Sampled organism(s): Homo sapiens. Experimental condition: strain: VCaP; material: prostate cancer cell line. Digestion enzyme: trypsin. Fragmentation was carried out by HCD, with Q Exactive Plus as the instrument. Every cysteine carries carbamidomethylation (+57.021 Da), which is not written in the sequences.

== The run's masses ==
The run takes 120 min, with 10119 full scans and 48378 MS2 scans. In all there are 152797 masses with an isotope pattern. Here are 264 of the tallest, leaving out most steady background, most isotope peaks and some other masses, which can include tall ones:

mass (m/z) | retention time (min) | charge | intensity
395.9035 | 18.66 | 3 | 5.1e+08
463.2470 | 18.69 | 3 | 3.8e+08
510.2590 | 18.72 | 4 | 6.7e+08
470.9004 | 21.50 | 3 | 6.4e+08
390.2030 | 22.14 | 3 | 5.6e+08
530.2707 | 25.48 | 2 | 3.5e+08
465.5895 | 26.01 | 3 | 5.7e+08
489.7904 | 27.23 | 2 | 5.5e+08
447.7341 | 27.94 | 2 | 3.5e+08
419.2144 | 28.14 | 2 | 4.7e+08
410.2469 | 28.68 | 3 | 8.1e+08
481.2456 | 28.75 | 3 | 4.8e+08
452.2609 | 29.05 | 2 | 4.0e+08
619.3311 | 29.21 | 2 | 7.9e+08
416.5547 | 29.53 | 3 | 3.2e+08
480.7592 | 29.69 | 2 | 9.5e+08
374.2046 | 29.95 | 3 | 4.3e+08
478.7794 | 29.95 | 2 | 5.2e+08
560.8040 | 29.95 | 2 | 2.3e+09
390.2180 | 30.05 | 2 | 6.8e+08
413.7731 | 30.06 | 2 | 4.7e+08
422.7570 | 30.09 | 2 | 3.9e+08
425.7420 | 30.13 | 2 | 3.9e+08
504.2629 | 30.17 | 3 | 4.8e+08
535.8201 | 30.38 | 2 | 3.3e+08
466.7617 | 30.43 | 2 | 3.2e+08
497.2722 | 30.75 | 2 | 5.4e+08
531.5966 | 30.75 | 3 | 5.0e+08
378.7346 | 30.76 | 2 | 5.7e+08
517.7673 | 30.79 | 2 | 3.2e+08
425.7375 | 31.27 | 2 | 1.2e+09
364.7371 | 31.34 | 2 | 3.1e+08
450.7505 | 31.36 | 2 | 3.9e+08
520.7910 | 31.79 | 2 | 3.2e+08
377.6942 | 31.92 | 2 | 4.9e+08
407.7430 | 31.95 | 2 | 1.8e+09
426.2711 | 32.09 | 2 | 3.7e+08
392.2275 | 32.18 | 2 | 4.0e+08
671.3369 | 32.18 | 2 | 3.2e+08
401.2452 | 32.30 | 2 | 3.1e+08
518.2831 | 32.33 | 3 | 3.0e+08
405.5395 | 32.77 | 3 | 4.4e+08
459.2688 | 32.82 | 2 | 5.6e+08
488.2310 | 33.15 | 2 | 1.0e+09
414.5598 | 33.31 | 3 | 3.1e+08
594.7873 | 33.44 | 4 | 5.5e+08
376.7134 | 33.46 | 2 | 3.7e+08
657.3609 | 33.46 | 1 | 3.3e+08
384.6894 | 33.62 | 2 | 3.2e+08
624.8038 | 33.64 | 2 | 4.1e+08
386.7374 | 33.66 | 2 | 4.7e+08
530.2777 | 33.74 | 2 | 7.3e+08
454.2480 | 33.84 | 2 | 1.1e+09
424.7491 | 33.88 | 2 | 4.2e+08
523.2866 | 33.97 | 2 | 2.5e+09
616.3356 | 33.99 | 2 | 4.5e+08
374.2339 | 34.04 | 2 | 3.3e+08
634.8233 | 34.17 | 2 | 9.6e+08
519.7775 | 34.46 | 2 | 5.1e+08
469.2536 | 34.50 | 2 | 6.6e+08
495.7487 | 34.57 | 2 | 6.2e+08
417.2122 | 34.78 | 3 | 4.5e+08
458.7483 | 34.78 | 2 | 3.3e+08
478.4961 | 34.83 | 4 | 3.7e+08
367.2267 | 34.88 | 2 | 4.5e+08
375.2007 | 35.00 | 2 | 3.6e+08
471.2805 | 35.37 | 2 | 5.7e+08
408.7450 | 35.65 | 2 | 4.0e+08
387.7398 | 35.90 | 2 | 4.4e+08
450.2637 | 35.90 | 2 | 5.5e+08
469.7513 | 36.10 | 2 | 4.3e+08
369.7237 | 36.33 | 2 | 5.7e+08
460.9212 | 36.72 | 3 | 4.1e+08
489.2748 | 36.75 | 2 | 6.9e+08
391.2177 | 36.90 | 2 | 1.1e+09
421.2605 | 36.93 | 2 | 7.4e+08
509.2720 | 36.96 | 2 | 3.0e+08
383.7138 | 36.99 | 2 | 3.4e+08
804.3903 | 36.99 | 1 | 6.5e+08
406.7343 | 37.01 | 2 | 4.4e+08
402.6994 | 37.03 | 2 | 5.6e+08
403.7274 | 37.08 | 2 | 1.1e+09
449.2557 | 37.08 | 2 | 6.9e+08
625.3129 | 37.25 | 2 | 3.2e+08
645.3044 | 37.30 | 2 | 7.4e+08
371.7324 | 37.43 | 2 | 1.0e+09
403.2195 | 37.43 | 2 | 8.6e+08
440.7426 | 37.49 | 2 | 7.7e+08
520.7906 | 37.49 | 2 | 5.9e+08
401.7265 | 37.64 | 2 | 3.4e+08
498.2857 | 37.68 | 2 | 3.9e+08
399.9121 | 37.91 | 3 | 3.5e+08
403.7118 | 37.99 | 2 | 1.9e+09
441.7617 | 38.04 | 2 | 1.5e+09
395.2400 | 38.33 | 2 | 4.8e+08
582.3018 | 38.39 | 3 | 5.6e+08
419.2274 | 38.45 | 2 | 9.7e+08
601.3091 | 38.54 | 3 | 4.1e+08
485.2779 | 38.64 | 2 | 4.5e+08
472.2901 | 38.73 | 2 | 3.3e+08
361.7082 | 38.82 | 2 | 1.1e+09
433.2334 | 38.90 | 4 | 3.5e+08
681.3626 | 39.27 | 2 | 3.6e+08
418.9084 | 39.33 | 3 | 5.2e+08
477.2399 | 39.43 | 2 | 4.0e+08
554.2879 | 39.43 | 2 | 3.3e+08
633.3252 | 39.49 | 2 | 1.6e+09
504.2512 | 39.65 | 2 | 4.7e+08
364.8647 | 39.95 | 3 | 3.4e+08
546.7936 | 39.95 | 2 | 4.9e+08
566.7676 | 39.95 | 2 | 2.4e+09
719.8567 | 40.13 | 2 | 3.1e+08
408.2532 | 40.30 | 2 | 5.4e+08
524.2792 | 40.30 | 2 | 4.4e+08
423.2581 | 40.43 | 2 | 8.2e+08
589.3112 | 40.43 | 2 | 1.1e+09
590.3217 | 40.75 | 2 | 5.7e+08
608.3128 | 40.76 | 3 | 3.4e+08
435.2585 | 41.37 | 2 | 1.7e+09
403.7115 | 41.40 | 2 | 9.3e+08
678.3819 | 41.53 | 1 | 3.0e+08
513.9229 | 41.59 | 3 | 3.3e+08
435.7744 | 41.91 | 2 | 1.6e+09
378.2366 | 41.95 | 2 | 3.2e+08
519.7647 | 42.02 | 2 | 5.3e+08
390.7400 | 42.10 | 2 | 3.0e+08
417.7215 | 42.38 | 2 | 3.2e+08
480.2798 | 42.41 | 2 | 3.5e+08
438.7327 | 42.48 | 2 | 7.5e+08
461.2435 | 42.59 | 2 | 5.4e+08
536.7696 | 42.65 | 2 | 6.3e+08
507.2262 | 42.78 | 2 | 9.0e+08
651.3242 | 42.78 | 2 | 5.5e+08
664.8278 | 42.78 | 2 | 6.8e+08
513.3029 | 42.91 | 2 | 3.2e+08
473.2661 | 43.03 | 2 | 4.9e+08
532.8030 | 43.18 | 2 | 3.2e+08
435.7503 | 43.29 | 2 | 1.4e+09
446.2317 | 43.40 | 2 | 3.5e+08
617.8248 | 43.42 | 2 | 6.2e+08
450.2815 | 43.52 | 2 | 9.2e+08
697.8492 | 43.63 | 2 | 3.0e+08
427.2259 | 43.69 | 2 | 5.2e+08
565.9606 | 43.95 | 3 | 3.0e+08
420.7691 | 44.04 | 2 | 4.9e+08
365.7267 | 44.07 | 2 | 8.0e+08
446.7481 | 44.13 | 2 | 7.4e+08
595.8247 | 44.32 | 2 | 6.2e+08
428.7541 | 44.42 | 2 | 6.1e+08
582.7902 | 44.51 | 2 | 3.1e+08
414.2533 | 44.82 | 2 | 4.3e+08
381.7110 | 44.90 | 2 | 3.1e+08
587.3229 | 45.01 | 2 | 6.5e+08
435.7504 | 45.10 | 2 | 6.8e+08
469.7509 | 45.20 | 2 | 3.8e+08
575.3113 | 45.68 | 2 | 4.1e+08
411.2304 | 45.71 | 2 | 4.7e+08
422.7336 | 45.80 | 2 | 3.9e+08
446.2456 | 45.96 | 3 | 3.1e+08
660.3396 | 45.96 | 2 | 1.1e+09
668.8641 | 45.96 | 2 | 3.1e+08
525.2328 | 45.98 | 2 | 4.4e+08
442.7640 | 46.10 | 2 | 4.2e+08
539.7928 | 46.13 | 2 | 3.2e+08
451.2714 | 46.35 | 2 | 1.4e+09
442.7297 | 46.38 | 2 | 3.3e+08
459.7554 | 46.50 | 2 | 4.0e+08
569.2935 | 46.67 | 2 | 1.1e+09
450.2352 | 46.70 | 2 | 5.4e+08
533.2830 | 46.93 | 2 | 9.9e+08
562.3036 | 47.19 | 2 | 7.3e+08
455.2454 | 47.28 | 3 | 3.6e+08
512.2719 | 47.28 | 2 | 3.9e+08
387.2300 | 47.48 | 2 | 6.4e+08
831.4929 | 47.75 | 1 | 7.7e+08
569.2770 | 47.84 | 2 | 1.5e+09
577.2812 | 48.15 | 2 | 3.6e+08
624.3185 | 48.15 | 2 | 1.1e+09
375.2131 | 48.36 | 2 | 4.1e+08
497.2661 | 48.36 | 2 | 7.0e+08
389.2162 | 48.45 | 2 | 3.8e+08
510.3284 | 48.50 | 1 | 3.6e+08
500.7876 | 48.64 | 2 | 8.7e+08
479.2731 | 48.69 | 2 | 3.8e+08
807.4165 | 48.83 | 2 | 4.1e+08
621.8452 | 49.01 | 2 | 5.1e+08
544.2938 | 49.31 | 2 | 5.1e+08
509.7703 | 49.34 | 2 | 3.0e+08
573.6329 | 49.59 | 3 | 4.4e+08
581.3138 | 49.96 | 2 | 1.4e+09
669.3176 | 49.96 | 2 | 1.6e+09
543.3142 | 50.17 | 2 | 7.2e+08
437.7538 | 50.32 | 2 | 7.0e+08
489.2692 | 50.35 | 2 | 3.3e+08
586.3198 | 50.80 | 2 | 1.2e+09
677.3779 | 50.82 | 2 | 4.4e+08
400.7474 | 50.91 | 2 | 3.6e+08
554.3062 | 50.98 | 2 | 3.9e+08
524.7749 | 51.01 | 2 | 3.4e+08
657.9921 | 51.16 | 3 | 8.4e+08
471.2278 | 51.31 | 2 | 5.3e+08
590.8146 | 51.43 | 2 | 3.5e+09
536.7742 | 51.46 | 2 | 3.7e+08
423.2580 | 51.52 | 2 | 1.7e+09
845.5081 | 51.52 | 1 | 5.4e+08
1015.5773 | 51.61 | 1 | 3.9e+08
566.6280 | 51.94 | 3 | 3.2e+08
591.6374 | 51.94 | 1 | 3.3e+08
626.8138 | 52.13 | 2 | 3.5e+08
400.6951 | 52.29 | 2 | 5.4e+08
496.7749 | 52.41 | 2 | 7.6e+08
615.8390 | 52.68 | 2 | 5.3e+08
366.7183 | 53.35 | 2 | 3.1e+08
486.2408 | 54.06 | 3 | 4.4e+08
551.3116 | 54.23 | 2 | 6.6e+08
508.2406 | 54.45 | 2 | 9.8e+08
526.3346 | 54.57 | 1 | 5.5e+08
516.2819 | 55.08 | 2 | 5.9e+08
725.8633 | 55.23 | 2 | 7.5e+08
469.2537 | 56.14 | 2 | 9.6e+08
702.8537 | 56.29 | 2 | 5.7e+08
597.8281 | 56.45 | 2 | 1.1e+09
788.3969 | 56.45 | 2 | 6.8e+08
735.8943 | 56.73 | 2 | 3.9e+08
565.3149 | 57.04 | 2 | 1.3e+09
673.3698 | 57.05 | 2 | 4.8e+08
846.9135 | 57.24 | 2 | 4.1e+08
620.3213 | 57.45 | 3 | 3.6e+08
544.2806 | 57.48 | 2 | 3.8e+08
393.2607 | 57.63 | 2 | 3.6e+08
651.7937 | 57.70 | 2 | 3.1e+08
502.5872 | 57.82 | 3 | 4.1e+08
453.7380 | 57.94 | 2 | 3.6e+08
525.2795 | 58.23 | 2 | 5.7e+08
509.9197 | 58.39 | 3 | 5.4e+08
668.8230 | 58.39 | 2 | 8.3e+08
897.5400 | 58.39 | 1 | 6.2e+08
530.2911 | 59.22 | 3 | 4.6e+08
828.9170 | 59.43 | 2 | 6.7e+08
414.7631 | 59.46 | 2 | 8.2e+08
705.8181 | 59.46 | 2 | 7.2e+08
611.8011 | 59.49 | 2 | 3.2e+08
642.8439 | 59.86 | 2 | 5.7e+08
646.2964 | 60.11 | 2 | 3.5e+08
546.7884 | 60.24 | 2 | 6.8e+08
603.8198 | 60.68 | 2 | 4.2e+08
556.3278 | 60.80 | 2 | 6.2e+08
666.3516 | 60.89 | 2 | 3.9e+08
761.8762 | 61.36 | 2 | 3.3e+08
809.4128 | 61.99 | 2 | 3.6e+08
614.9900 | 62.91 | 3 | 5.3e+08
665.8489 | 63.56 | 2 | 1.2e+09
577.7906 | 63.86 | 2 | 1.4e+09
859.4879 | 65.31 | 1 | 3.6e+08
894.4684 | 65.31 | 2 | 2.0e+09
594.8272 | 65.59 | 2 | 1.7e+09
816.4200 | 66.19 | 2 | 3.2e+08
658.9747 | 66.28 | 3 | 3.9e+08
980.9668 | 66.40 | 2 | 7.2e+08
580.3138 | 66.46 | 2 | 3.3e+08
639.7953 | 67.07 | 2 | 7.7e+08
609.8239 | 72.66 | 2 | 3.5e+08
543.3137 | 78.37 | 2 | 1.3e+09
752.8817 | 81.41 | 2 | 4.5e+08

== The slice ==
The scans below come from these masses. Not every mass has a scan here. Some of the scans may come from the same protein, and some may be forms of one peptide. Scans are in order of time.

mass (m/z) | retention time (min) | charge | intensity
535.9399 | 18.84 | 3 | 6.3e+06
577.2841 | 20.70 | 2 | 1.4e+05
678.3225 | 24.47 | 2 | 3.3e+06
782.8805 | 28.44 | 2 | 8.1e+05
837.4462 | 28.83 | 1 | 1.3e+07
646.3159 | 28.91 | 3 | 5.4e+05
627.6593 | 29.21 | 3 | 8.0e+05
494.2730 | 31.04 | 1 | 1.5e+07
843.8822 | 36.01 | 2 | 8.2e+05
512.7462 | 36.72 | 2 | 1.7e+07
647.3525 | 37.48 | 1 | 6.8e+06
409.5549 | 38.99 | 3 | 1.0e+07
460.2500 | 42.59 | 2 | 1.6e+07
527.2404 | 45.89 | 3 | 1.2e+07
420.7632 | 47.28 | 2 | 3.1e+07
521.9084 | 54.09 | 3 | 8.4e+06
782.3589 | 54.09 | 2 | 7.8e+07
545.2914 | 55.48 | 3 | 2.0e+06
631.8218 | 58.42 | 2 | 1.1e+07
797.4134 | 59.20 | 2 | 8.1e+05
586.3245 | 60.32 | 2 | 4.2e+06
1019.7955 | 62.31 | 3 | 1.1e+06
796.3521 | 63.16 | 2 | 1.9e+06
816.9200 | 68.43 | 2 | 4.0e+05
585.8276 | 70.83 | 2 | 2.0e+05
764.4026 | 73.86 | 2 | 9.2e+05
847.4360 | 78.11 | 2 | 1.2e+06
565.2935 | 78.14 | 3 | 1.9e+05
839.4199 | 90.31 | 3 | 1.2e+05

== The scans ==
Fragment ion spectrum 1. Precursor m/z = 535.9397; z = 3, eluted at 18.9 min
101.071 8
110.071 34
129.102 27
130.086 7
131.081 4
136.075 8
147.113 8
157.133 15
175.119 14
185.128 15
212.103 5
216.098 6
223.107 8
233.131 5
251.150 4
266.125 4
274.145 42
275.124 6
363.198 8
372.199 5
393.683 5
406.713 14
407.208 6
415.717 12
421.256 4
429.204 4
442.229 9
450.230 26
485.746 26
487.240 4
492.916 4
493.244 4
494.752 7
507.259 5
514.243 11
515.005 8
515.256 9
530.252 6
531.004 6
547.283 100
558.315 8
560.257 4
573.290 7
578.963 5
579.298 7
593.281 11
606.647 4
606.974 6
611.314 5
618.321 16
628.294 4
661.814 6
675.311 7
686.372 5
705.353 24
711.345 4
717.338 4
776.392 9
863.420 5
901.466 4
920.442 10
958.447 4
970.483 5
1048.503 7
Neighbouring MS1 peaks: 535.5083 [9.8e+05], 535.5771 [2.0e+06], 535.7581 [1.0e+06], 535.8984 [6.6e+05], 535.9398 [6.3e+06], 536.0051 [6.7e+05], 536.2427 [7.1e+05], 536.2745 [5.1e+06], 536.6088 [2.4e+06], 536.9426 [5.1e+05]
First choice: LAVHHQGSASAPSTSR, 0.99
From: Mitochondrial glutamate carrier 2 (SLC25A18, Q9H1K4)
Explained peaks: 175.119 = y1; 363.198 = y3; 450.230 = y4; 547.283 = y5; 274.145 = y5 2+; 618.321 = y6; 705.353 = y7; 776.392 = y8; 863.420 = y9; 920.442 = y10; 1048.503 = y11; 593.281 = y12 2+; 661.814 = y13 2+; 711.345 = y14 2+; 185.128 = b2; 421.256 = b4; 558.315 = b5; 686.372 = b6; 372.199 = b7 2+; 415.717 = b8 2+; 901.466 = b9; 494.752 = b10 2+; 530.252 = y5-NH3; 406.713 = b8-H2O 2+; 407.208 = b8-NH3 2+; 442.229 = b9-H2O 2+; 970.483 = b10-H2O; 485.746 = b10-H2O 2+; 157.133 = a2; 216.098 = internal GSA; 266.125 = internal HQ; 275.124 = internal HH; 101.071 = immonium Q; 110.071 = immonium H

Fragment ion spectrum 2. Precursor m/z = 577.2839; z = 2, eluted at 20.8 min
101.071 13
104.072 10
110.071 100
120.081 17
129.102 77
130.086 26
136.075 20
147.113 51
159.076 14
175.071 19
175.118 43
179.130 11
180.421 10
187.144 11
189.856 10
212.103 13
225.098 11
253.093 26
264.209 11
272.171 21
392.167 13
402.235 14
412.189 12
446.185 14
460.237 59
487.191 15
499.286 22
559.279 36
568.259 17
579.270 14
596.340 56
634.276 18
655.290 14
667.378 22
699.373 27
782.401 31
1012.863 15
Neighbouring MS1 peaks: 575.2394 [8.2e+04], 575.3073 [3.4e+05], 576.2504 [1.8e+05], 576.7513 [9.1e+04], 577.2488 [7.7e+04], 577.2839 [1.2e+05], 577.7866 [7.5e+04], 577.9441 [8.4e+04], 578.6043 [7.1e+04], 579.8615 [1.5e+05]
First choice: FSHDAPPPGTK, 0.99
From: Chromatin-remodeling ATPase INO80 (INO80, Q9ULG1)
Explained peaks: 147.113 = y1; 402.235 = y4; 499.286 = y5; 596.340 = y6; 667.378 = y7; 782.401 = y8; 460.237 = y9 2+; 487.191 = b4; 655.290 = b6; 129.102 = y1-H2O; 130.086 = y1-NH3; 159.076 = internal GT; 225.098 = internal SH; 253.093 = internal HD; 110.071 = immonium H; 120.081 = immonium F

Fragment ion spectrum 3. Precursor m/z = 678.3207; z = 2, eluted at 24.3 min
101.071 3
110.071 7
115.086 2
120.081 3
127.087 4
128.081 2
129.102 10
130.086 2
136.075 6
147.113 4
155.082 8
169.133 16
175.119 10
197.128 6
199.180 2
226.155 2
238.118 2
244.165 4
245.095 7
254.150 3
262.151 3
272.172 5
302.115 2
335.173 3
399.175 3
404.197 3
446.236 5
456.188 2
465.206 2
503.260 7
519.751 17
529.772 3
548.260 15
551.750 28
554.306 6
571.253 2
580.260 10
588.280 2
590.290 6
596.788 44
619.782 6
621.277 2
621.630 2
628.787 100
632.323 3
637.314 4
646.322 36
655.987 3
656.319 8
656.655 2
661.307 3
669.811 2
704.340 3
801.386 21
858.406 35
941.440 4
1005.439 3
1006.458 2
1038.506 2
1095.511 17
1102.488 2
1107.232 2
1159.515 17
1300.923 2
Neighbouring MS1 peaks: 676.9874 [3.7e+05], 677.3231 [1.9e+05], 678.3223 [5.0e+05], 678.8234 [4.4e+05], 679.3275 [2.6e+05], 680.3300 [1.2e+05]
First choice: VPGPM[Oxidation]GPNSGPSSR, 0.99
From: Decreased expression in renal and prostate cancer protein (DERPC, P0CG12)
Explained peaks: 175.119 = y1; 262.151 = y2; 446.236 = y4; 503.260 = y5; 590.290 = y6; 801.386 = y8; 858.406 = y9; 1005.439 = y10; 1102.488 = y11; 551.750 = y11 2+; 1159.515 = y12; 580.260 = y12 2+; 628.787 = y13 2+; 197.128 = b2; 254.150 = b3; 941.440 = y10-CH4SO; 519.751 = y11-CH4SO 2+; 1095.511 = y12-CH4SO; 548.260 = y12-CH4SO 2+; 571.253 = y12-H2O 2+; 596.788 = y13-CH4SO 2+; 619.782 = y13-H2O 2+; 169.133 = a2; 226.155 = a3; 646.322 = precursor-CH4SO 2+; 669.811 = precursor-NH3 2+; 127.087 = internal PG-CO; 155.082 = internal PG; 245.095 = internal PM[Oxidation]; 302.115 = internal GPM[Oxidation]; 456.188 = internal PGPM[Oxidation]G

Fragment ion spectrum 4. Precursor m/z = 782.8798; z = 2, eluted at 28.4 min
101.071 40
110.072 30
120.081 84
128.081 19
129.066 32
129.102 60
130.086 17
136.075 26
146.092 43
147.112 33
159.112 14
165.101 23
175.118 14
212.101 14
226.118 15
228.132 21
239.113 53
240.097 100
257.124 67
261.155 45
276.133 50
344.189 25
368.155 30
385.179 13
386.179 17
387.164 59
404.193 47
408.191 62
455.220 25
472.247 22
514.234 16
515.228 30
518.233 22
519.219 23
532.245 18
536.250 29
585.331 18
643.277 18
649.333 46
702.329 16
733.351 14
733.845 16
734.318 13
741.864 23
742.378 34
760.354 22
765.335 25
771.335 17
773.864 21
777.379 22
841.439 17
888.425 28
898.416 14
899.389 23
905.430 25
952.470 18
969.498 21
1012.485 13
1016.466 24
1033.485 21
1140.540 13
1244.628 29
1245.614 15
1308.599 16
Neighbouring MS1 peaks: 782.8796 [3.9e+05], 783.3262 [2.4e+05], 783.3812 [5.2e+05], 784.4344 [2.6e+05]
First choice: QQFQQQQLQM[Oxidation]NK, 0.99
From: Histone deacetylase 4 (HDAC4, P56524)
Explained peaks: 147.112 = y1; 261.155 = y2; 408.191 = y3; 536.250 = y4; 649.333 = y5; 257.124 = b2; 404.193 = b3; 532.245 = b4; 129.102 = y1-H2O; 130.086 = y1-NH3; 519.219 = y4-NH3; 585.331 = y5-CH4SO; 888.425 = y7-NH3; 239.113 = b2-H2O; 240.097 = b2-NH3; 386.179 = b3-H2O; 387.164 = b3-NH3; 514.234 = b4-H2O; 515.228 = b4-NH3; 643.277 = b5-NH3; 771.335 = b6-NH3; 898.416 = b7-H2O; 1012.485 = b8-NH3; 1140.540 = b9-NH3; 101.071 = a1; 276.133 = internal QF; 120.081 = immonium F

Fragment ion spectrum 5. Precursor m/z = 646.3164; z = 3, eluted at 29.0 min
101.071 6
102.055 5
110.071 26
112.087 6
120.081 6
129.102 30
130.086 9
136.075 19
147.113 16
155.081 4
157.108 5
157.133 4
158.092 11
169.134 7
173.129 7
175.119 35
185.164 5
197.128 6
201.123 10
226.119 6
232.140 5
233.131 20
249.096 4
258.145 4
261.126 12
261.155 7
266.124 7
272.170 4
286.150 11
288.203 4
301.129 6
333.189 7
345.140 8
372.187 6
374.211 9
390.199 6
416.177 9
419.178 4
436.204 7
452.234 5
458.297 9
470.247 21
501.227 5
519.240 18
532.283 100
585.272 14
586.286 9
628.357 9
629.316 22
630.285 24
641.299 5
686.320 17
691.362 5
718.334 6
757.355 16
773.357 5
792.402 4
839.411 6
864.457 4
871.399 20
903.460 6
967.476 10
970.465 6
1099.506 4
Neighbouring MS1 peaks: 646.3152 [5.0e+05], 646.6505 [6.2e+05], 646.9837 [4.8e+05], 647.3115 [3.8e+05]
First choice: M[Oxidation]LLQHQAEVNATDHTGR, 0.99
From: Serine/threonine-protein phosphatase 6 regulatory ankyrin repeat subunit C (ANKRD52, Q8NB46)
Explained peaks: 175.119 = y1; 232.140 = y2; 333.189 = y3; 470.247 = y4; 585.272 = y5; 686.320 = y6; 757.355 = y7; 871.399 = y8; 436.204 = y8 2+; 970.465 = y9; 1099.506 = y10; 718.334 = y13 2+; 261.126 = b2; 374.211 = b3; 967.476 = b8; 157.108 = y1-H2O; 158.092 = y1-NH3; 452.234 = y4-H2O; 641.299 = y12-NH3 2+; 773.357 = y14-H2O 2+; 197.128 = b2-CH4SO; 903.460 = b8-CH4SO; 233.131 = a2; 101.071 = immonium Q; 102.055 = immonium E; 110.071 = immonium H; 112.087 = immonium R-NH3

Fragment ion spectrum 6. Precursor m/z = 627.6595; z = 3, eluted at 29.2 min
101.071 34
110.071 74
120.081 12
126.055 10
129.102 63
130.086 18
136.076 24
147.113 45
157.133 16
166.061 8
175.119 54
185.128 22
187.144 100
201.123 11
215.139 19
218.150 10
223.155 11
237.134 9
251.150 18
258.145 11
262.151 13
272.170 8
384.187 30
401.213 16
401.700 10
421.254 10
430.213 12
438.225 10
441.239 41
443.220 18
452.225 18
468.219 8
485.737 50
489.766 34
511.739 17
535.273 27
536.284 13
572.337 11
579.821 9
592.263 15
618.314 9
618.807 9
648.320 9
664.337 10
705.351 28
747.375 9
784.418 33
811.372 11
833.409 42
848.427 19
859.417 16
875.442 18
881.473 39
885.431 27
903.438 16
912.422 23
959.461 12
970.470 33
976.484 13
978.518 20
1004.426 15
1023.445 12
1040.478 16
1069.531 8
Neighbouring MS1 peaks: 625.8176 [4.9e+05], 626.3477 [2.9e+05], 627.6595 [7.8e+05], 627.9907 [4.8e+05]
First choice: HERPAGPGTPPPDSGPLAK, 0.90
From: eIF-2-alpha kinase GCN2 (EIF2AK4, Q9P2K8)
Explained peaks: 147.113 = y1; 218.150 = y2; 572.337 = y6; 784.418 = y8; 881.473 = y9; 441.239 = y9 2+; 978.518 = y10; 489.766 = y10 2+; 648.320 = b6; 401.700 = b8 2+; 903.438 = b9; 452.225 = b9 2+; 129.102 = y1-H2O; 130.086 = y1-NH3; 201.123 = y2-NH3; 885.431 = b9-H2O; 443.220 = b9-H2O 2+; 859.417 = b18-NH3 2+; 875.442 = a9; 110.071 = immonium H

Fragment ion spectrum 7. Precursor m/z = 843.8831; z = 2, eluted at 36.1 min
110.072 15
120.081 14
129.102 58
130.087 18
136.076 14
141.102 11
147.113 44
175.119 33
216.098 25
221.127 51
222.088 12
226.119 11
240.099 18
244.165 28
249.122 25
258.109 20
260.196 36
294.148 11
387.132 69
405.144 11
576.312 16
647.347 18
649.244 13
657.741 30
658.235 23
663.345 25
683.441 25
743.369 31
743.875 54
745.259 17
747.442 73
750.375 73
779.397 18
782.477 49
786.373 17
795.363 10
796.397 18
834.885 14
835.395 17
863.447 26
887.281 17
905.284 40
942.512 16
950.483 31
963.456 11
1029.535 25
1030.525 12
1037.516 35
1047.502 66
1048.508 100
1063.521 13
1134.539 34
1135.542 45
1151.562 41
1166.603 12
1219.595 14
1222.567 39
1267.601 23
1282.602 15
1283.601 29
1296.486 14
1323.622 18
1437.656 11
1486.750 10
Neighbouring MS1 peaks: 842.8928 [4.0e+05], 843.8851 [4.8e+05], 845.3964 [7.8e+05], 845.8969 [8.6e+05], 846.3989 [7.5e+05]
First choice: EQM[Oxidation]MNSSISSGSGSLR, 0.90
From: Disks large homolog 1 (DLG1, Q12959)
Explained peaks: 175.119 = y1; 576.312 = y6; 663.345 = y7; 750.375 = y8; 863.447 = y9; 950.483 = y10; 1037.516 = y11; 1151.562 = y12; 1282.602 = y13; 258.109 = b2; 405.144 = b3; 1134.539 = y12-NH3; 240.099 = b2-H2O; 387.132 = b3-H2O; 834.885 = precursor-H2O 2+; 1135.542 = y12-NH3 13C

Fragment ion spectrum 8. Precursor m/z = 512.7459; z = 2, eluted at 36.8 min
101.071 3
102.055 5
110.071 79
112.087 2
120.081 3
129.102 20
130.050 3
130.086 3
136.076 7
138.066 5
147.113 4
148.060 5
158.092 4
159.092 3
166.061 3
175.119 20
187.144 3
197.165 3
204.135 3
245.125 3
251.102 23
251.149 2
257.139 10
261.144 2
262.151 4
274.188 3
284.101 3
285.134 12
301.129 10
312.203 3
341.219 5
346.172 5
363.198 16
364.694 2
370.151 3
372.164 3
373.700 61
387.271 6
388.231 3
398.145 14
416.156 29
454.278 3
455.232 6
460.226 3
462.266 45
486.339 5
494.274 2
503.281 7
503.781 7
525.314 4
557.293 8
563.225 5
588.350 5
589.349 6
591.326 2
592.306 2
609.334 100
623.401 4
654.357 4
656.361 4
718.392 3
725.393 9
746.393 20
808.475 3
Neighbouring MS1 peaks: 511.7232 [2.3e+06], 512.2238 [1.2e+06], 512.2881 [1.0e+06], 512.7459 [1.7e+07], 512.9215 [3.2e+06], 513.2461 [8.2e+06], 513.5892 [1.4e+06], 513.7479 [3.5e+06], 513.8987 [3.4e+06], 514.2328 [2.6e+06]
First choice: DYHFVTSR, 0.99
From: Disks large homolog 1 (DLG1, Q12959)
Explained peaks: 175.119 = y1; 262.151 = y2; 363.198 = y3; 462.266 = y4; 609.334 = y5; 746.393 = y6; 373.700 = y6 2+; 455.232 = y7 2+; 416.156 = b3; 563.225 = b4; 158.092 = y1-NH3; 245.125 = y2-NH3; 346.172 = y3-NH3; 591.326 = y5-H2O; 592.306 = y5-NH3; 364.694 = y6-H2O 2+; 398.145 = b3-H2O; 251.102 = a2; 257.139 = internal HF-CO; 285.134 = internal HF; 301.129 = internal YH; 110.071 = immonium H; 112.087 = immonium R-NH3; 120.081 = immonium F; 136.076 = immonium Y

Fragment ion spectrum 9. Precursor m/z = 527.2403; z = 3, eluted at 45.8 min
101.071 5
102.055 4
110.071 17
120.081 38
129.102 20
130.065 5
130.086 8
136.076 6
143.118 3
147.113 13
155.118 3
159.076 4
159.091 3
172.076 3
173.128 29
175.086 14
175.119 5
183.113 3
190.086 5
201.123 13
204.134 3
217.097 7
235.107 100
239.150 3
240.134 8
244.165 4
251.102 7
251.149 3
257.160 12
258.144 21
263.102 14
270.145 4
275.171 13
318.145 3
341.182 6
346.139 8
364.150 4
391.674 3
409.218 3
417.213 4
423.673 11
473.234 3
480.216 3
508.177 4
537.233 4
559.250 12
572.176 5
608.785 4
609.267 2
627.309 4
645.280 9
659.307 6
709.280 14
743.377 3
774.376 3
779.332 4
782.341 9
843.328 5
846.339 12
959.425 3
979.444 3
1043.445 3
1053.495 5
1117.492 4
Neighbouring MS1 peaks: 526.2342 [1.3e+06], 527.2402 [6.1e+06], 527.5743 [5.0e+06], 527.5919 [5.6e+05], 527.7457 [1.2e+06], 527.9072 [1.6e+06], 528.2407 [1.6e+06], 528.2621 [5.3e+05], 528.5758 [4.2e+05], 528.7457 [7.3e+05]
First choice: DFTVSALHGDM[Oxidation]DQK, 0.99
From: Eukaryotic initiation factor 4A-II (EIF4A2, Q14240)
Explained peaks: 147.113 = y1; 275.171 = y2; 537.233 = y4; 709.280 = y6; 846.339 = y7; 423.673 = y7 2+; 959.425 = y8; 480.216 = y8 2+; 1117.492 = y10; 559.250 = y10 2+; 608.785 = y11 2+; 659.307 = y12 2+; 263.102 = b2; 364.150 = b3; 129.102 = y1-H2O; 130.086 = y1-NH3; 257.160 = y2-H2O; 258.144 = y2-NH3; 473.234 = y4-CH4SO; 645.280 = y6-CH4SO; 782.341 = y7-CH4SO; 391.674 = y7-CH4SO 2+; 1053.495 = y10-CH4SO; 627.309 = y12-CH4SO 2+; 346.139 = b3-H2O; 235.107 = a2; 159.076 = internal SA; 173.128 = internal TV-CO; 183.113 = internal TV-H2O; 201.123 = internal TV; 251.149 = internal LH; 409.218 = internal SALH; 101.071 = immonium Q; 110.071 = immonium H; 120.081 = immonium F

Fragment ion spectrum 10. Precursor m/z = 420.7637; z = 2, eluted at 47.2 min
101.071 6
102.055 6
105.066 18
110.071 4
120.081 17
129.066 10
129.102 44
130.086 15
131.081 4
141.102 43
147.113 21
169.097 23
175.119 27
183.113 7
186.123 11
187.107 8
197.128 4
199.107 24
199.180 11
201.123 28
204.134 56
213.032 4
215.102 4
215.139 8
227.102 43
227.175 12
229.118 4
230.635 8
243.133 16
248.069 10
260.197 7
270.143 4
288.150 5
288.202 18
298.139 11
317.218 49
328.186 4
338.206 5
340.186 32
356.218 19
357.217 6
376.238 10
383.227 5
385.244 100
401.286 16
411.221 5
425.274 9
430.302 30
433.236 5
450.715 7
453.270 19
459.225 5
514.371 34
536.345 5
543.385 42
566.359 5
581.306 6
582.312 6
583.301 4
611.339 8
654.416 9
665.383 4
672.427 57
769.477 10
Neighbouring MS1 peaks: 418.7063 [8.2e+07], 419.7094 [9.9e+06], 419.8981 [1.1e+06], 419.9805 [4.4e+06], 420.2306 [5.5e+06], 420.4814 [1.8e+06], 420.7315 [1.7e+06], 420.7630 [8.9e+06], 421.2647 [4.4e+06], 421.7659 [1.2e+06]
First choice: APEIIIGK, 0.99
From: Serine/threonine-protein kinase PRP4 homolog (PRP4K, Q13523)
Explained peaks: 147.113 = y1; 204.134 = y2; 317.218 = y3; 430.302 = y4; 543.385 = y5; 672.427 = y6; 769.477 = y7; 385.244 = y7 2+; 169.097 = b2; 298.139 = b3; 411.221 = b4; 129.102 = y1-H2O; 130.086 = y1-NH3; 186.123 = y2-H2O; 187.107 = y2-NH3; 654.416 = y6-H2O; 376.238 = y7-H2O 2+; 141.102 = a2; 270.143 = a3; 383.227 = a4; 199.107 = internal PE-CO; 199.180 = internal II-CO; 215.139 = internal EI-CO; 227.102 = internal PE; 227.175 = internal II; 243.133 = internal EI; 338.206 = internal EII-H2O; 340.186 = internal PEI; 356.218 = internal EII; 453.270 = internal PEII; 102.055 = immonium E

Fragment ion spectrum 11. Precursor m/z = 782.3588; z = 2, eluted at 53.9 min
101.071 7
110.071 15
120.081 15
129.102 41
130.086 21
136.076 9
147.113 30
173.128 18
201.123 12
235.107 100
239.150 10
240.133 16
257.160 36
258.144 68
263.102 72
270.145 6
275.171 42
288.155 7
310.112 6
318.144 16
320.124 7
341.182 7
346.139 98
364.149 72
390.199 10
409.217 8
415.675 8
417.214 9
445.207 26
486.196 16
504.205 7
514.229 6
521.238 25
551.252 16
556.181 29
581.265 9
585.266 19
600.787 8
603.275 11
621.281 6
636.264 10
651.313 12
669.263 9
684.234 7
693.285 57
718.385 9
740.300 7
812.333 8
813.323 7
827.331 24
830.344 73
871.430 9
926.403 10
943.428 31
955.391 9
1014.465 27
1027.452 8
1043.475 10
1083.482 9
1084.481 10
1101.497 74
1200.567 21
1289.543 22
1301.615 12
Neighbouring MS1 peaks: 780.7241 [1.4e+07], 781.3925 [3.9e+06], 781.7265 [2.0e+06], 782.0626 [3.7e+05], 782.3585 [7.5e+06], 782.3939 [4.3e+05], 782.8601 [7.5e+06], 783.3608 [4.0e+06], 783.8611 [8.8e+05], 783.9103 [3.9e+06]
Compared with scan 9, the neutral mass is about 16.00 Da lighter. Shared peaks include scan 9's b2, b3, y1 and y2. Moved by the same mass, divided by the ion's charge: that scan's y4 to 521.238, y6 to 693.285, y7 to 830.344, y7 2+ to 415.675, y8 to 943.428.
First choice: DFTVSALHGDMDQK, 0.99
From: Eukaryotic initiation factor 4A-II (EIF4A2, Q14240)
Explained peaks: 147.113 = y1; 275.171 = y2; 390.199 = y3; 521.238 = y4; 636.264 = y5; 693.285 = y6; 830.344 = y7; 415.675 = y7 2+; 943.428 = y8; 1014.465 = y9; 1101.497 = y10; 551.252 = y10 2+; 1200.567 = y11; 600.787 = y11 2+; 1301.615 = y12; 651.313 = y12 2+; 263.102 = b2; 364.149 = b3; 621.281 = b6; 871.430 = b8; 1043.475 = b10; 1289.543 = b12; 129.102 = y1-H2O; 130.086 = y1-NH3; 257.160 = y2-H2O; 258.144 = y2-NH3; 812.333 = y7-H2O; 813.323 = y7-NH3; 926.403 = y8-NH3; 1083.482 = y10-H2O; 346.139 = b3-H2O; 445.207 = b4-H2O; 603.275 = b6-H2O; 235.107 = a2; 173.128 = internal TV-CO; 201.123 = internal TV; 270.145 = internal TVS-H2O; 288.155 = internal TVS; 310.112 = internal HGD; 409.217 = internal SALH; 101.071 = immonium Q; 110.071 = immonium H; 120.081 = immonium F; 1084.481 = y10-H2O 13C

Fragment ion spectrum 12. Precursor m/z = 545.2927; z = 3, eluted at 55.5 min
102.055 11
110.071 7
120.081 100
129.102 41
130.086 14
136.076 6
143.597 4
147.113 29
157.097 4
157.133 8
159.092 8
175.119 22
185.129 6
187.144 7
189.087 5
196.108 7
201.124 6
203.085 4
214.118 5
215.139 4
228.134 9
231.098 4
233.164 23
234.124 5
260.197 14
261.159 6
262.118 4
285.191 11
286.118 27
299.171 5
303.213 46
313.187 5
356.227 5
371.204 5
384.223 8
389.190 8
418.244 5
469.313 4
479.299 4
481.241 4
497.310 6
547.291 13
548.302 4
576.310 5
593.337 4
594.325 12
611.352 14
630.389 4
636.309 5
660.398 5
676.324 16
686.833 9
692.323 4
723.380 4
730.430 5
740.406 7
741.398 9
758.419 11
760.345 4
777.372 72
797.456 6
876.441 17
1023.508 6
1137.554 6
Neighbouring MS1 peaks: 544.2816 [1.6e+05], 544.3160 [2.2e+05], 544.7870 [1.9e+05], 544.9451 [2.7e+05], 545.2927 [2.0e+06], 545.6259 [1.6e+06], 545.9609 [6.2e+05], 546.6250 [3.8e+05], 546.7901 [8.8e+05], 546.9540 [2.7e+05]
First choice: [Formyl]-KGVAINFVTEEDKR, 0.85; alternatively something unlisted, 0.15
From: Eukaryotic initiation factor 4A-II (EIF4A2, Q14240)
Explained peaks: 175.119 = y1; 303.213 = y2; 418.244 = y3; 676.324 = y5; 777.372 = y6; 389.190 = y6 2+; 876.441 = y7; 1023.508 = y8; 1137.554 = y9; 157.097 = b1; 214.118 = b2; 313.187 = b3; 384.223 = b4; 497.310 = b5; 611.352 = b6; 758.419 = b7; 143.597 = y2-NH3 2+; 760.345 = y6-NH3; 196.108 = b2-H2O; 479.299 = b5-H2O; 593.337 = b6-H2O; 594.325 = b6-NH3; 740.406 = b7-H2O; 741.398 = b7-NH3; 371.204 = b7-NH3 2+; 129.102 = a1; 285.191 = a3; 356.227 = a4; 469.313 = a5; 157.133 = internal AI-CO; 185.129 = internal AI; 201.124 = internal VT; 228.134 = internal IN; 231.098 = internal TE; 234.124 = internal NF-CO; 262.118 = internal NF; 299.171 = internal AIN; 102.055 = immonium E; 120.081 = immonium F

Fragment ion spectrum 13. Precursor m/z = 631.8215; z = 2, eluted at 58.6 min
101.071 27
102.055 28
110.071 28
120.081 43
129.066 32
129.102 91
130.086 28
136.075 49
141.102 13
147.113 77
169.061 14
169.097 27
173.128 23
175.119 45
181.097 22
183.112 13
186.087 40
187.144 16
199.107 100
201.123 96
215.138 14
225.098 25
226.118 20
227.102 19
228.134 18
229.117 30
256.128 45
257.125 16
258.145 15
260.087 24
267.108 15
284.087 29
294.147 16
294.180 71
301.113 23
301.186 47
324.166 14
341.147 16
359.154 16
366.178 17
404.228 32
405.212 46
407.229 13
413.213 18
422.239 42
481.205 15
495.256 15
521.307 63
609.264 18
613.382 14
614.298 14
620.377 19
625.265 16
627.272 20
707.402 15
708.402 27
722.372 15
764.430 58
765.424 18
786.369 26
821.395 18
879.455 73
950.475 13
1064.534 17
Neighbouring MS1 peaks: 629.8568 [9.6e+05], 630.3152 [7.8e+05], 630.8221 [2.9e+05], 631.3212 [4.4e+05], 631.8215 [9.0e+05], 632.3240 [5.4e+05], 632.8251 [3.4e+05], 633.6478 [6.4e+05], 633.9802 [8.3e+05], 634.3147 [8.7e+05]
First choice: [Formyl]-VAGQDGSVVQFK, 0.85; alternatively something unlisted, 0.15
From: Small ubiquitin-related modifier 2 (SUMO2, P61956) (or a close relative)
Explained peaks: 147.113 = y1; 294.180 = y2; 422.239 = y3; 521.307 = y4; 620.377 = y5; 707.402 = y6; 764.430 = y7; 879.455 = y8; 1064.534 = y10; 199.107 = b2; 256.128 = b3; 129.102 = y1-H2O; 130.086 = y1-NH3; 404.228 = y3-H2O; 405.212 = y3-NH3; 495.256 = y9-H2O 2+; 181.097 = b2-H2O; 366.178 = b4-H2O; 481.205 = b5-H2O; 228.134 = a3; 129.066 = internal AG; 186.087 = internal GQ; 257.125 = internal AGQ; 260.087 = internal DGS; 301.113 = internal GQD; 359.154 = internal DGSV; 101.071 = immonium Q; 120.081 = immonium F

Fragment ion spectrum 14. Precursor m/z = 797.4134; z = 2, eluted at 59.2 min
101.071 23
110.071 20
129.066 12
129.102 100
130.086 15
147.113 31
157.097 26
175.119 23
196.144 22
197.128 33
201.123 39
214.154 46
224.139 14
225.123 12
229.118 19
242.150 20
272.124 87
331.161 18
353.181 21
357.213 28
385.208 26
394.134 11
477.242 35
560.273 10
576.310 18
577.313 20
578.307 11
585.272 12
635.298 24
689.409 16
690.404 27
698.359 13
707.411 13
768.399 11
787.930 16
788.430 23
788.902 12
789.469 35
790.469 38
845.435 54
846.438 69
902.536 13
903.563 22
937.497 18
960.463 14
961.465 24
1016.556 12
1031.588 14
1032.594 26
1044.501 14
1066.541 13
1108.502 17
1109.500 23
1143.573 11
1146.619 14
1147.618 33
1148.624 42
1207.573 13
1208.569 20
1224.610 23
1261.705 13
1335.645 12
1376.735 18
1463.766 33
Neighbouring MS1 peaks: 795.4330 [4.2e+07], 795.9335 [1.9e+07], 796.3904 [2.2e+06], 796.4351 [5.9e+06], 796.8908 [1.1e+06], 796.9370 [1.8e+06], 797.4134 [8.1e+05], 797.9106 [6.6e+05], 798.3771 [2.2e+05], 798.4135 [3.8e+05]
First choice: QIQGTETEFNSLVK, 0.90
From: eIF-2-alpha kinase GCN2 (EIF2AK4, Q9P2K8)
Explained peaks: 147.113 = y1; 707.411 = y6; 937.497 = y8; 1066.541 = y9; 1224.610 = y11; 242.150 = b2; 129.102 = y1-H2O; 130.086 = y1-NH3; 1207.573 = y11-NH3; 1335.645 = y12-NH3; 224.139 = b2-H2O; 225.123 = b2-NH3; 353.181 = b3-NH3; 101.071 = a1; 214.154 = a2; 788.902 = precursor-NH3 2+

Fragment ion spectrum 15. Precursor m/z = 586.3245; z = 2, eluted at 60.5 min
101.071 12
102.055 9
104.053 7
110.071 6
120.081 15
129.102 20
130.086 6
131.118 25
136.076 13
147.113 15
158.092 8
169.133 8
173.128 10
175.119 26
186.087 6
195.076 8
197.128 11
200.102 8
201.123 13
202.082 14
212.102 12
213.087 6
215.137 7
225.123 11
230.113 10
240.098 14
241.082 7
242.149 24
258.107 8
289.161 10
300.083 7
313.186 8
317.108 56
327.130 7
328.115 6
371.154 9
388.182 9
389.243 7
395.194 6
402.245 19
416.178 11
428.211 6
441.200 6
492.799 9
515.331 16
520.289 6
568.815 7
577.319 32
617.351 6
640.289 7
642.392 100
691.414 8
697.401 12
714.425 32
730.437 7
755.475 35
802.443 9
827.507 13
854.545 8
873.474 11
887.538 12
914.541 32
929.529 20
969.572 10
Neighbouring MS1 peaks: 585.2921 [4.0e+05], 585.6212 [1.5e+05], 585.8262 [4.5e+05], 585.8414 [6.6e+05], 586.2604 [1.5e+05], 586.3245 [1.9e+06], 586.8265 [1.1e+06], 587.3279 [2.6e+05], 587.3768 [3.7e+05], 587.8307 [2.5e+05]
First choice: QESLQAILNR, 0.99
From: Microtubule-actin cross-linking factor 1, isoforms 1/2/3/4/5 (MACF1, Q9UPN3)
Explained peaks: 175.119 = y1; 289.161 = y2; 402.245 = y3; 515.331 = y4; 714.425 = y6; 827.507 = y7; 914.541 = y8; 258.107 = b2; 158.092 = y1-NH3; 697.401 = y6-NH3; 240.098 = b2-H2O; 241.082 = b2-NH3; 327.130 = b3-H2O; 328.115 = b3-NH3; 441.200 = b4-NH3; 640.289 = b6-NH3; 101.071 = a1; 230.113 = a2; 577.319 = precursor-H2O 2+; 313.186 = internal LQA; 102.055 = immonium E

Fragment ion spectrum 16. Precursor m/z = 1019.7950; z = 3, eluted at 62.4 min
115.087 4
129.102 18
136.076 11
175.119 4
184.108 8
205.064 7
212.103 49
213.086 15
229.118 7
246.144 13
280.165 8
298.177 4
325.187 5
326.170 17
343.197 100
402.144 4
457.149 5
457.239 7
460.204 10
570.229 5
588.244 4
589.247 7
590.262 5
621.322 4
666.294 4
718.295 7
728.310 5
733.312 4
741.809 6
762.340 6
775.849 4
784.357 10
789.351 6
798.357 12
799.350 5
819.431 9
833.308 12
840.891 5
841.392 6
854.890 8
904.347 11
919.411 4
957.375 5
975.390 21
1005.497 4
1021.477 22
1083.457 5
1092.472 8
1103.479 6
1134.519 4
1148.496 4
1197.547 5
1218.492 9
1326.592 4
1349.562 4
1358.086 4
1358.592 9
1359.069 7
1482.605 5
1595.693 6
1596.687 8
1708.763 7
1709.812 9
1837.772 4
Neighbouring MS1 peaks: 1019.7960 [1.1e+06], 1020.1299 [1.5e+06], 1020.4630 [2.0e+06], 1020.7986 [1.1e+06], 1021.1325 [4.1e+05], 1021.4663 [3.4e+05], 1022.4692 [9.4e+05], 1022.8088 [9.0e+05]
First choice: KSEDEEDAAKDTYIIECQGIGM[Oxidation]TNPNL, 0.99
From: RNA 3'-terminal phosphate cyclase (RTCA, O00442)
Explained peaks: 246.144 = y2; 343.197 = y3; 457.239 = y4; 762.340 = y7; 1349.562 = y12; 460.204 = b4; 589.247 = b5; 718.295 = b6; 833.308 = b7; 904.347 = b8; 975.390 = b9; 1103.479 = b10; 1218.492 = b11; 1482.605 = b13; 741.809 = b13 2+; 1595.693 = b14; 798.357 = b14 2+; 1708.763 = b15; 854.890 = b15 2+; 919.411 = b16 2+; 1148.496 = b20 2+; 1358.086 = b24 2+; 229.118 = y2-NH3; 325.187 = y3-H2O; 326.170 = y3-NH3; 957.375 = b9-H2O; 733.312 = b13-NH3 2+; 789.351 = b14-H2O 2+; 1083.457 = b19-NH3 2+; 184.108 = internal NP-CO; 205.064 = internal GM[Oxidation]; 212.103 = internal NP; 136.076 = immonium Y; 1358.592 = b24 2+ 13C; 1596.687 = b14 13C

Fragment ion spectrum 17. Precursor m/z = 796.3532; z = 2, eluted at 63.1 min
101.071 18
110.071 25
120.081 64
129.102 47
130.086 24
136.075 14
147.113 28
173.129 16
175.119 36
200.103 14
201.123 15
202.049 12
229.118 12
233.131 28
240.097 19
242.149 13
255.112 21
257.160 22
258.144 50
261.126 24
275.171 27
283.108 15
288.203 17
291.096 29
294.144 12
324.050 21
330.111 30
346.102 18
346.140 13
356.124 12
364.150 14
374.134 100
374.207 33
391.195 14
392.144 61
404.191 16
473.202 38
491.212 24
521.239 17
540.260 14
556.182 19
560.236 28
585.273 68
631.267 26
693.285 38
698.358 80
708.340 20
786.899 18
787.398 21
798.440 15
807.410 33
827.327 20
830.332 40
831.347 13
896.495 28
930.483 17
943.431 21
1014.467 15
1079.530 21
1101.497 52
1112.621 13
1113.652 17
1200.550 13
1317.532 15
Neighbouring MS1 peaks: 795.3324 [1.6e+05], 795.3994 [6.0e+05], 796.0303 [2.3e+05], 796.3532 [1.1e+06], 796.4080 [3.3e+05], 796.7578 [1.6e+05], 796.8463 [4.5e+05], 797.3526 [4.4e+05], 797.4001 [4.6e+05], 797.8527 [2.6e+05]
Against scan 11, this peptide measures about 27.99 Da heavier. Shared peaks include scan 11's y1, y2, y4, y6, y8, y9 and y10. Moved by the same mass: scan 11's b2 to 291.096, b3 to 392.144, b12 to 1317.532.
First choice: [Formyl]-DFTVSALHGDMDQK, 0.85; alternatively something unlisted, 0.15
From: Eukaryotic initiation factor 4A-II (EIF4A2, Q14240)
Explained peaks: 147.113 = y1; 275.171 = y2; 521.239 = y4; 693.285 = y6; 943.431 = y8; 1014.467 = y9; 1101.497 = y10; 291.096 = b2; 392.144 = b3; 491.212 = b4; 1317.532 = b12; 129.102 = y1-H2O; 130.086 = y1-NH3; 257.160 = y2-H2O; 258.144 = y2-NH3; 374.134 = b3-H2O; 473.202 = b4-H2O; 560.236 = b5-H2O; 631.267 = b6-H2O; 364.150 = a3; 173.129 = internal TV-CO; 201.123 = internal TV; 101.071 = immonium Q; 110.071 = immonium H; 120.081 = immonium F

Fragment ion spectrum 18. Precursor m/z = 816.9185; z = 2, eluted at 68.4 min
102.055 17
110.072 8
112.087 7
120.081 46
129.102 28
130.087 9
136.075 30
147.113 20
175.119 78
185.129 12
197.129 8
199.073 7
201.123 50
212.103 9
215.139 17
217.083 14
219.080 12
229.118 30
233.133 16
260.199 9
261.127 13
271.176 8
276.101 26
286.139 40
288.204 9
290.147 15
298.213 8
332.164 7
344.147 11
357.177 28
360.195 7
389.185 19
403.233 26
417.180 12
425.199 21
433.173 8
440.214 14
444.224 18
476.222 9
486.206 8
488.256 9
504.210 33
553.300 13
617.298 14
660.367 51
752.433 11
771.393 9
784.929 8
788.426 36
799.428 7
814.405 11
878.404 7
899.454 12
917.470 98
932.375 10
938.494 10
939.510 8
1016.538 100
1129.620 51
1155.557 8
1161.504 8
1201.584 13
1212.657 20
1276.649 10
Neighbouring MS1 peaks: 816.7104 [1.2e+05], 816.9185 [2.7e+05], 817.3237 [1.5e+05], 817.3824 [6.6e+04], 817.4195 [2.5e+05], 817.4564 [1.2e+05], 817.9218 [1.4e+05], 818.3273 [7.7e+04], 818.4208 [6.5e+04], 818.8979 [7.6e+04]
First choice: DLGAM[Oxidation]IVEQGTVLDR, 0.99
From: Syntaxin-16 (STX16, O14662)
Explained peaks: 175.119 = y1; 290.147 = y2; 403.233 = y3; 660.367 = y6; 788.426 = y7; 917.470 = y8; 1016.538 = y9; 1129.620 = y10; 1276.649 = y11; 229.118 = b2; 286.139 = b3; 357.177 = b4; 504.210 = b5; 617.298 = b6; 771.393 = y7-NH3; 899.454 = y8-H2O; 1212.657 = y11-CH4SO; 440.214 = b5-CH4SO; 486.206 = b5-H2O; 553.300 = b6-CH4SO; 201.123 = a2; 219.080 = internal AM[Oxidation]; 233.133 = internal M[Oxidation]I-CO; 261.127 = internal M[Oxidation]I; 276.101 = internal GAM[Oxidation]; 332.164 = internal AM[Oxidation]I; 360.195 = internal M[Oxidation]IV; 389.185 = internal LGAM[Oxidation]; 102.055 = immonium E; 112.087 = immonium R-NH3

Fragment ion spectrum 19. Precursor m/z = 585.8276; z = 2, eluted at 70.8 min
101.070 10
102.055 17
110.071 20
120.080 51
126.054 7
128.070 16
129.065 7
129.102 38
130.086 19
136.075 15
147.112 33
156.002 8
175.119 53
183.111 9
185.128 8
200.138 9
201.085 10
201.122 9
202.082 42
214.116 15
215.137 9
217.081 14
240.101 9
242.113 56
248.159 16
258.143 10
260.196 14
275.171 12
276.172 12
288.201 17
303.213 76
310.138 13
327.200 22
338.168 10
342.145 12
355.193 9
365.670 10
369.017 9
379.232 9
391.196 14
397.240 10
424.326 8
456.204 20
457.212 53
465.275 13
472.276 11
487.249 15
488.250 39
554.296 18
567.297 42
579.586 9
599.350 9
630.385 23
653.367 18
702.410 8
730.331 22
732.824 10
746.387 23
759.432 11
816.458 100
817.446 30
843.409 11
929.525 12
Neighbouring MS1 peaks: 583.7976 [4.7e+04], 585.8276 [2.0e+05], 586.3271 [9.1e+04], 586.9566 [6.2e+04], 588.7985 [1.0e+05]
First choice: [Formyl]-VNIGEVLDKR, 0.85; alternatively something unlisted, 0.15
From: Serine/threonine-protein kinase PRP4 homolog (PRP4K, Q13523)
Explained peaks: 175.119 = y1; 303.213 = y2; 630.385 = y5; 759.432 = y6; 816.458 = y7; 929.525 = y8; 465.275 = y8 2+; 128.070 = b1; 242.113 = b2; 355.193 = b3; 338.168 = b3-NH3; 214.116 = a2; 327.200 = a3; 102.055 = immonium E

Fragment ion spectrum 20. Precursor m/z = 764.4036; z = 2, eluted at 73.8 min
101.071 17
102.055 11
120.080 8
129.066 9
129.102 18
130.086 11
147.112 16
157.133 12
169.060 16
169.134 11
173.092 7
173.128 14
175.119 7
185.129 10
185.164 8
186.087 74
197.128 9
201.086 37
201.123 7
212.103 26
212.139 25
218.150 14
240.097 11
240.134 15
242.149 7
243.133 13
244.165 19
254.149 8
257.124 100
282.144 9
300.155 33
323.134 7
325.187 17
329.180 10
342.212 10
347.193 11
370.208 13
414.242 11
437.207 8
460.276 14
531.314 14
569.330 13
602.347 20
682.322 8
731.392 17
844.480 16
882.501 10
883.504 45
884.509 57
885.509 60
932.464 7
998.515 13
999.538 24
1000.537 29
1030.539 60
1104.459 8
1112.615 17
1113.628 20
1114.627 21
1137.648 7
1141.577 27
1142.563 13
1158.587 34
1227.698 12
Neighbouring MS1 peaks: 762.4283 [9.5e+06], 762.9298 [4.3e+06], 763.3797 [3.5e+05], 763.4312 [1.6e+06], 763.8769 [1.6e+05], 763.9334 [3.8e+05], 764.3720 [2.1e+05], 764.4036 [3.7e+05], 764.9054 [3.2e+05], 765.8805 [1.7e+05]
First choice: GQALQGELEAALEAK, 0.99
From: Pericentrin (PCNT, O95613)
Explained peaks: 147.112 = y1; 218.150 = y2; 347.193 = y3; 460.276 = y4; 531.314 = y5; 602.347 = y6; 731.392 = y7; 844.480 = y8; 1030.539 = y10; 186.087 = b2; 257.124 = b3; 370.208 = b4; 129.102 = y1-H2O; 130.086 = y1-NH3; 201.123 = y2-NH3; 329.180 = y3-H2O; 1141.577 = y11-NH3; 169.060 = b2-NH3; 240.097 = b3-NH3; 342.212 = a4; 282.144 = internal GEL-H2O; 300.155 = internal GEL; 101.071 = immonium Q; 102.055 = immonium E

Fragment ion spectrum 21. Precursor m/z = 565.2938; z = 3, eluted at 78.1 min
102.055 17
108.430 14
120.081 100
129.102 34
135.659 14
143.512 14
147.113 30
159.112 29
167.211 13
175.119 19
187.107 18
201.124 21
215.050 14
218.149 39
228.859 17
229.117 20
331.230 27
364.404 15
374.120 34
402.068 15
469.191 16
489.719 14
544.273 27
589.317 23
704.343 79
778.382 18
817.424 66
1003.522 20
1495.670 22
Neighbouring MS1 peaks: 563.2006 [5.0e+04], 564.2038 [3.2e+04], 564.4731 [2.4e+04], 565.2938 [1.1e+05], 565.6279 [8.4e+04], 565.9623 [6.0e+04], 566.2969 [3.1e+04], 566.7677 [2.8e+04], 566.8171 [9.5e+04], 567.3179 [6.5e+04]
First choice: DKNSVFSVLDEEIAK, 0.99
From: Microtubule-actin cross-linking factor 1, isoforms 1/2/3/4/5 (MACF1, Q9UPN3)
Explained peaks: 147.113 = y1; 218.149 = y2; 331.230 = y3; 589.317 = y5; 704.343 = y6; 817.424 = y7; 1003.522 = y9; 544.273 = b5; 778.382 = b7; 129.102 = y1-H2O; 201.124 = y2-NH3; 159.112 = internal SV-CO; 187.107 = internal SV; 229.117 = internal LD; 374.120 = internal DEE; 102.055 = immonium E; 120.081 = immonium F

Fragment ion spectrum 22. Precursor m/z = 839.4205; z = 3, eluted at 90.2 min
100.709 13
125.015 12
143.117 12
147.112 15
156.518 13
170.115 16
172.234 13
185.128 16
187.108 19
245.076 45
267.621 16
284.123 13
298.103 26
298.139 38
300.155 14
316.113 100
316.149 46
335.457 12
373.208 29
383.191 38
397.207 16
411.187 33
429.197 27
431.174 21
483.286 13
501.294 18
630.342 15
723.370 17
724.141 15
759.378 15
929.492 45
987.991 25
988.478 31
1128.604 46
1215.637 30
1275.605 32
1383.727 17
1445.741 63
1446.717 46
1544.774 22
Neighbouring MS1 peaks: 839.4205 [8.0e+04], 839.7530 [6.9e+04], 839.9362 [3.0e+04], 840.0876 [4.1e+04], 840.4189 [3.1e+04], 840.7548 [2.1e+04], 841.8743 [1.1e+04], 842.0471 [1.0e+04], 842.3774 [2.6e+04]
First choice: EDALLDSVEVGLSCVGLEEKPEK, 0.99
From: Pericentrin (PCNT, O95613)
Explained peaks: 147.112 = y1; 373.208 = y3; 187.108 = y3 2+; 501.294 = y4; 630.342 = y5; 759.378 = y6; 929.492 = y8; 1275.605 = y11; 1445.741 = y13; 723.370 = y13 2+; 1544.774 = y14; 987.991 = y18 2+; 245.076 = b2; 316.113 = b3; 429.197 = b4; 483.286 = y4-H2O; 298.103 = b3-H2O; 411.187 = b4-H2O; 185.128 = internal AL; 298.139 = internal LDS-H2O; 300.155 = internal DAL; 316.149 = internal LDS; 431.174 = internal DSVE

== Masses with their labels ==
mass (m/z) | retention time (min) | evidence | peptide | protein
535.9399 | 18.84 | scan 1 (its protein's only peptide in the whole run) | LAVHHQGSASAPSTSR | SLC25A18 (rests on one peptide)
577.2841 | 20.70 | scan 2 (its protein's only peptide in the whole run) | FSHDAPPPGTK | INO80 (rests on one peptide)
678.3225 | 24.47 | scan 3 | VPGPM[Oxidation]GPNSGPSSR | DERPC
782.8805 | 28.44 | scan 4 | QQFQQQQLQM[Oxidation]NK | HDAC4
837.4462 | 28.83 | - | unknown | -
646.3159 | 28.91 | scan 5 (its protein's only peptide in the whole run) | M[Oxidation]LLQHQAEVNATDHTGR | ANKRD52 (rests on one peptide)
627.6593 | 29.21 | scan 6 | HERPAGPGTPPPDSGPLAK | EIF2AK4
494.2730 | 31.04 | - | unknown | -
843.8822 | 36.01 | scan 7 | EQM[Oxidation]MNSSISSGSGSLR | DLG1
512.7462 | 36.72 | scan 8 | DYHFVTSR | DLG1
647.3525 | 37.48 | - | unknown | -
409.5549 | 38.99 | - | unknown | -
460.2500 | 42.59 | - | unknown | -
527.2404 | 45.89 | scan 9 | DFTVSALHGDM[Oxidation]DQK | EIF4A2
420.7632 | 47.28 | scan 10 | APEIIIGK | PRP4K
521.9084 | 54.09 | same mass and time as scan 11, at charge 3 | DFTVSALHGDMDQK | EIF4A2
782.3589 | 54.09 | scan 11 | DFTVSALHGDMDQK | EIF4A2
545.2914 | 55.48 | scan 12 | [Formyl]-KGVAINFVTEEDKR | EIF4A2
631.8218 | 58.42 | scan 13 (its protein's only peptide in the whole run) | [Formyl]-VAGQDGSVVQFK | SUMO2 (or a close relative) (rests on one peptide)
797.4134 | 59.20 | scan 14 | QIQGTETEFNSLVK | EIF2AK4
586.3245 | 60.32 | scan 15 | QESLQAILNR | MACF1
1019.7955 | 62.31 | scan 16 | KSEDEEDAAKDTYIIECQGIGM[Oxidation]TNPNL | RTCA
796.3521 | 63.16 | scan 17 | [Formyl]-DFTVSALHGDMDQK | EIF4A2
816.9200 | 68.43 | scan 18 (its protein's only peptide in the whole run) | DLGAM[Oxidation]IVEQGTVLDR | STX16 (rests on one peptide)
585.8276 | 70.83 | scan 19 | [Formyl]-VNIGEVLDKR | PRP4K
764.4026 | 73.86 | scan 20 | GQALQGELEAALEAK | PCNT
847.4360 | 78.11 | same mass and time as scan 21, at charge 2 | DKNSVFSVLDEEIAK | MACF1
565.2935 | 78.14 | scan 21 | DKNSVFSVLDEEIAK | MACF1
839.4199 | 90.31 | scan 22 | EDALLDSVEVGLSCVGLEEKPEK | PCNT

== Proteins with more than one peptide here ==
- Scans 6 and 14: 2 peptides of eIF-2-alpha kinase GCN2 (EIF2AK4, Q9P2K8). These scans cover residues 339-352 and 659-677 of its 1649 residues.
- Scans 7 and 8: 2 peptides of Disks large homolog 1 (DLG1, Q12959). These scans cover residues 562-577 and 759-766 of its 904 residues.
- Scans 9, 11, 12 and 17: 2 peptides of Eukaryotic initiation factor 4A-II (EIF4A2, Q14240). These scans cover residues 297-310 and 370-383 of its 407 residues.
- Scans 10 and 19: 2 peptides of Serine/threonine-protein kinase PRP4 homolog (PRP4K, Q13523). These scans cover residues 677-686 and 857-864 of its 1007 residues.
- Scans 15 and 21: 2 peptides of Microtubule-actin cross-linking factor 1, isoforms 1/2/3/4/5 (MACF1, Q9UPN3). These scans cover residues 1209-1223 and 4457-4466 of its 7388 residues.
- Scans 20 and 22: 2 peptides of Pericentrin (PCNT, O95613). These scans cover residues 550-572 and 1785-1799 of its 3336 residues.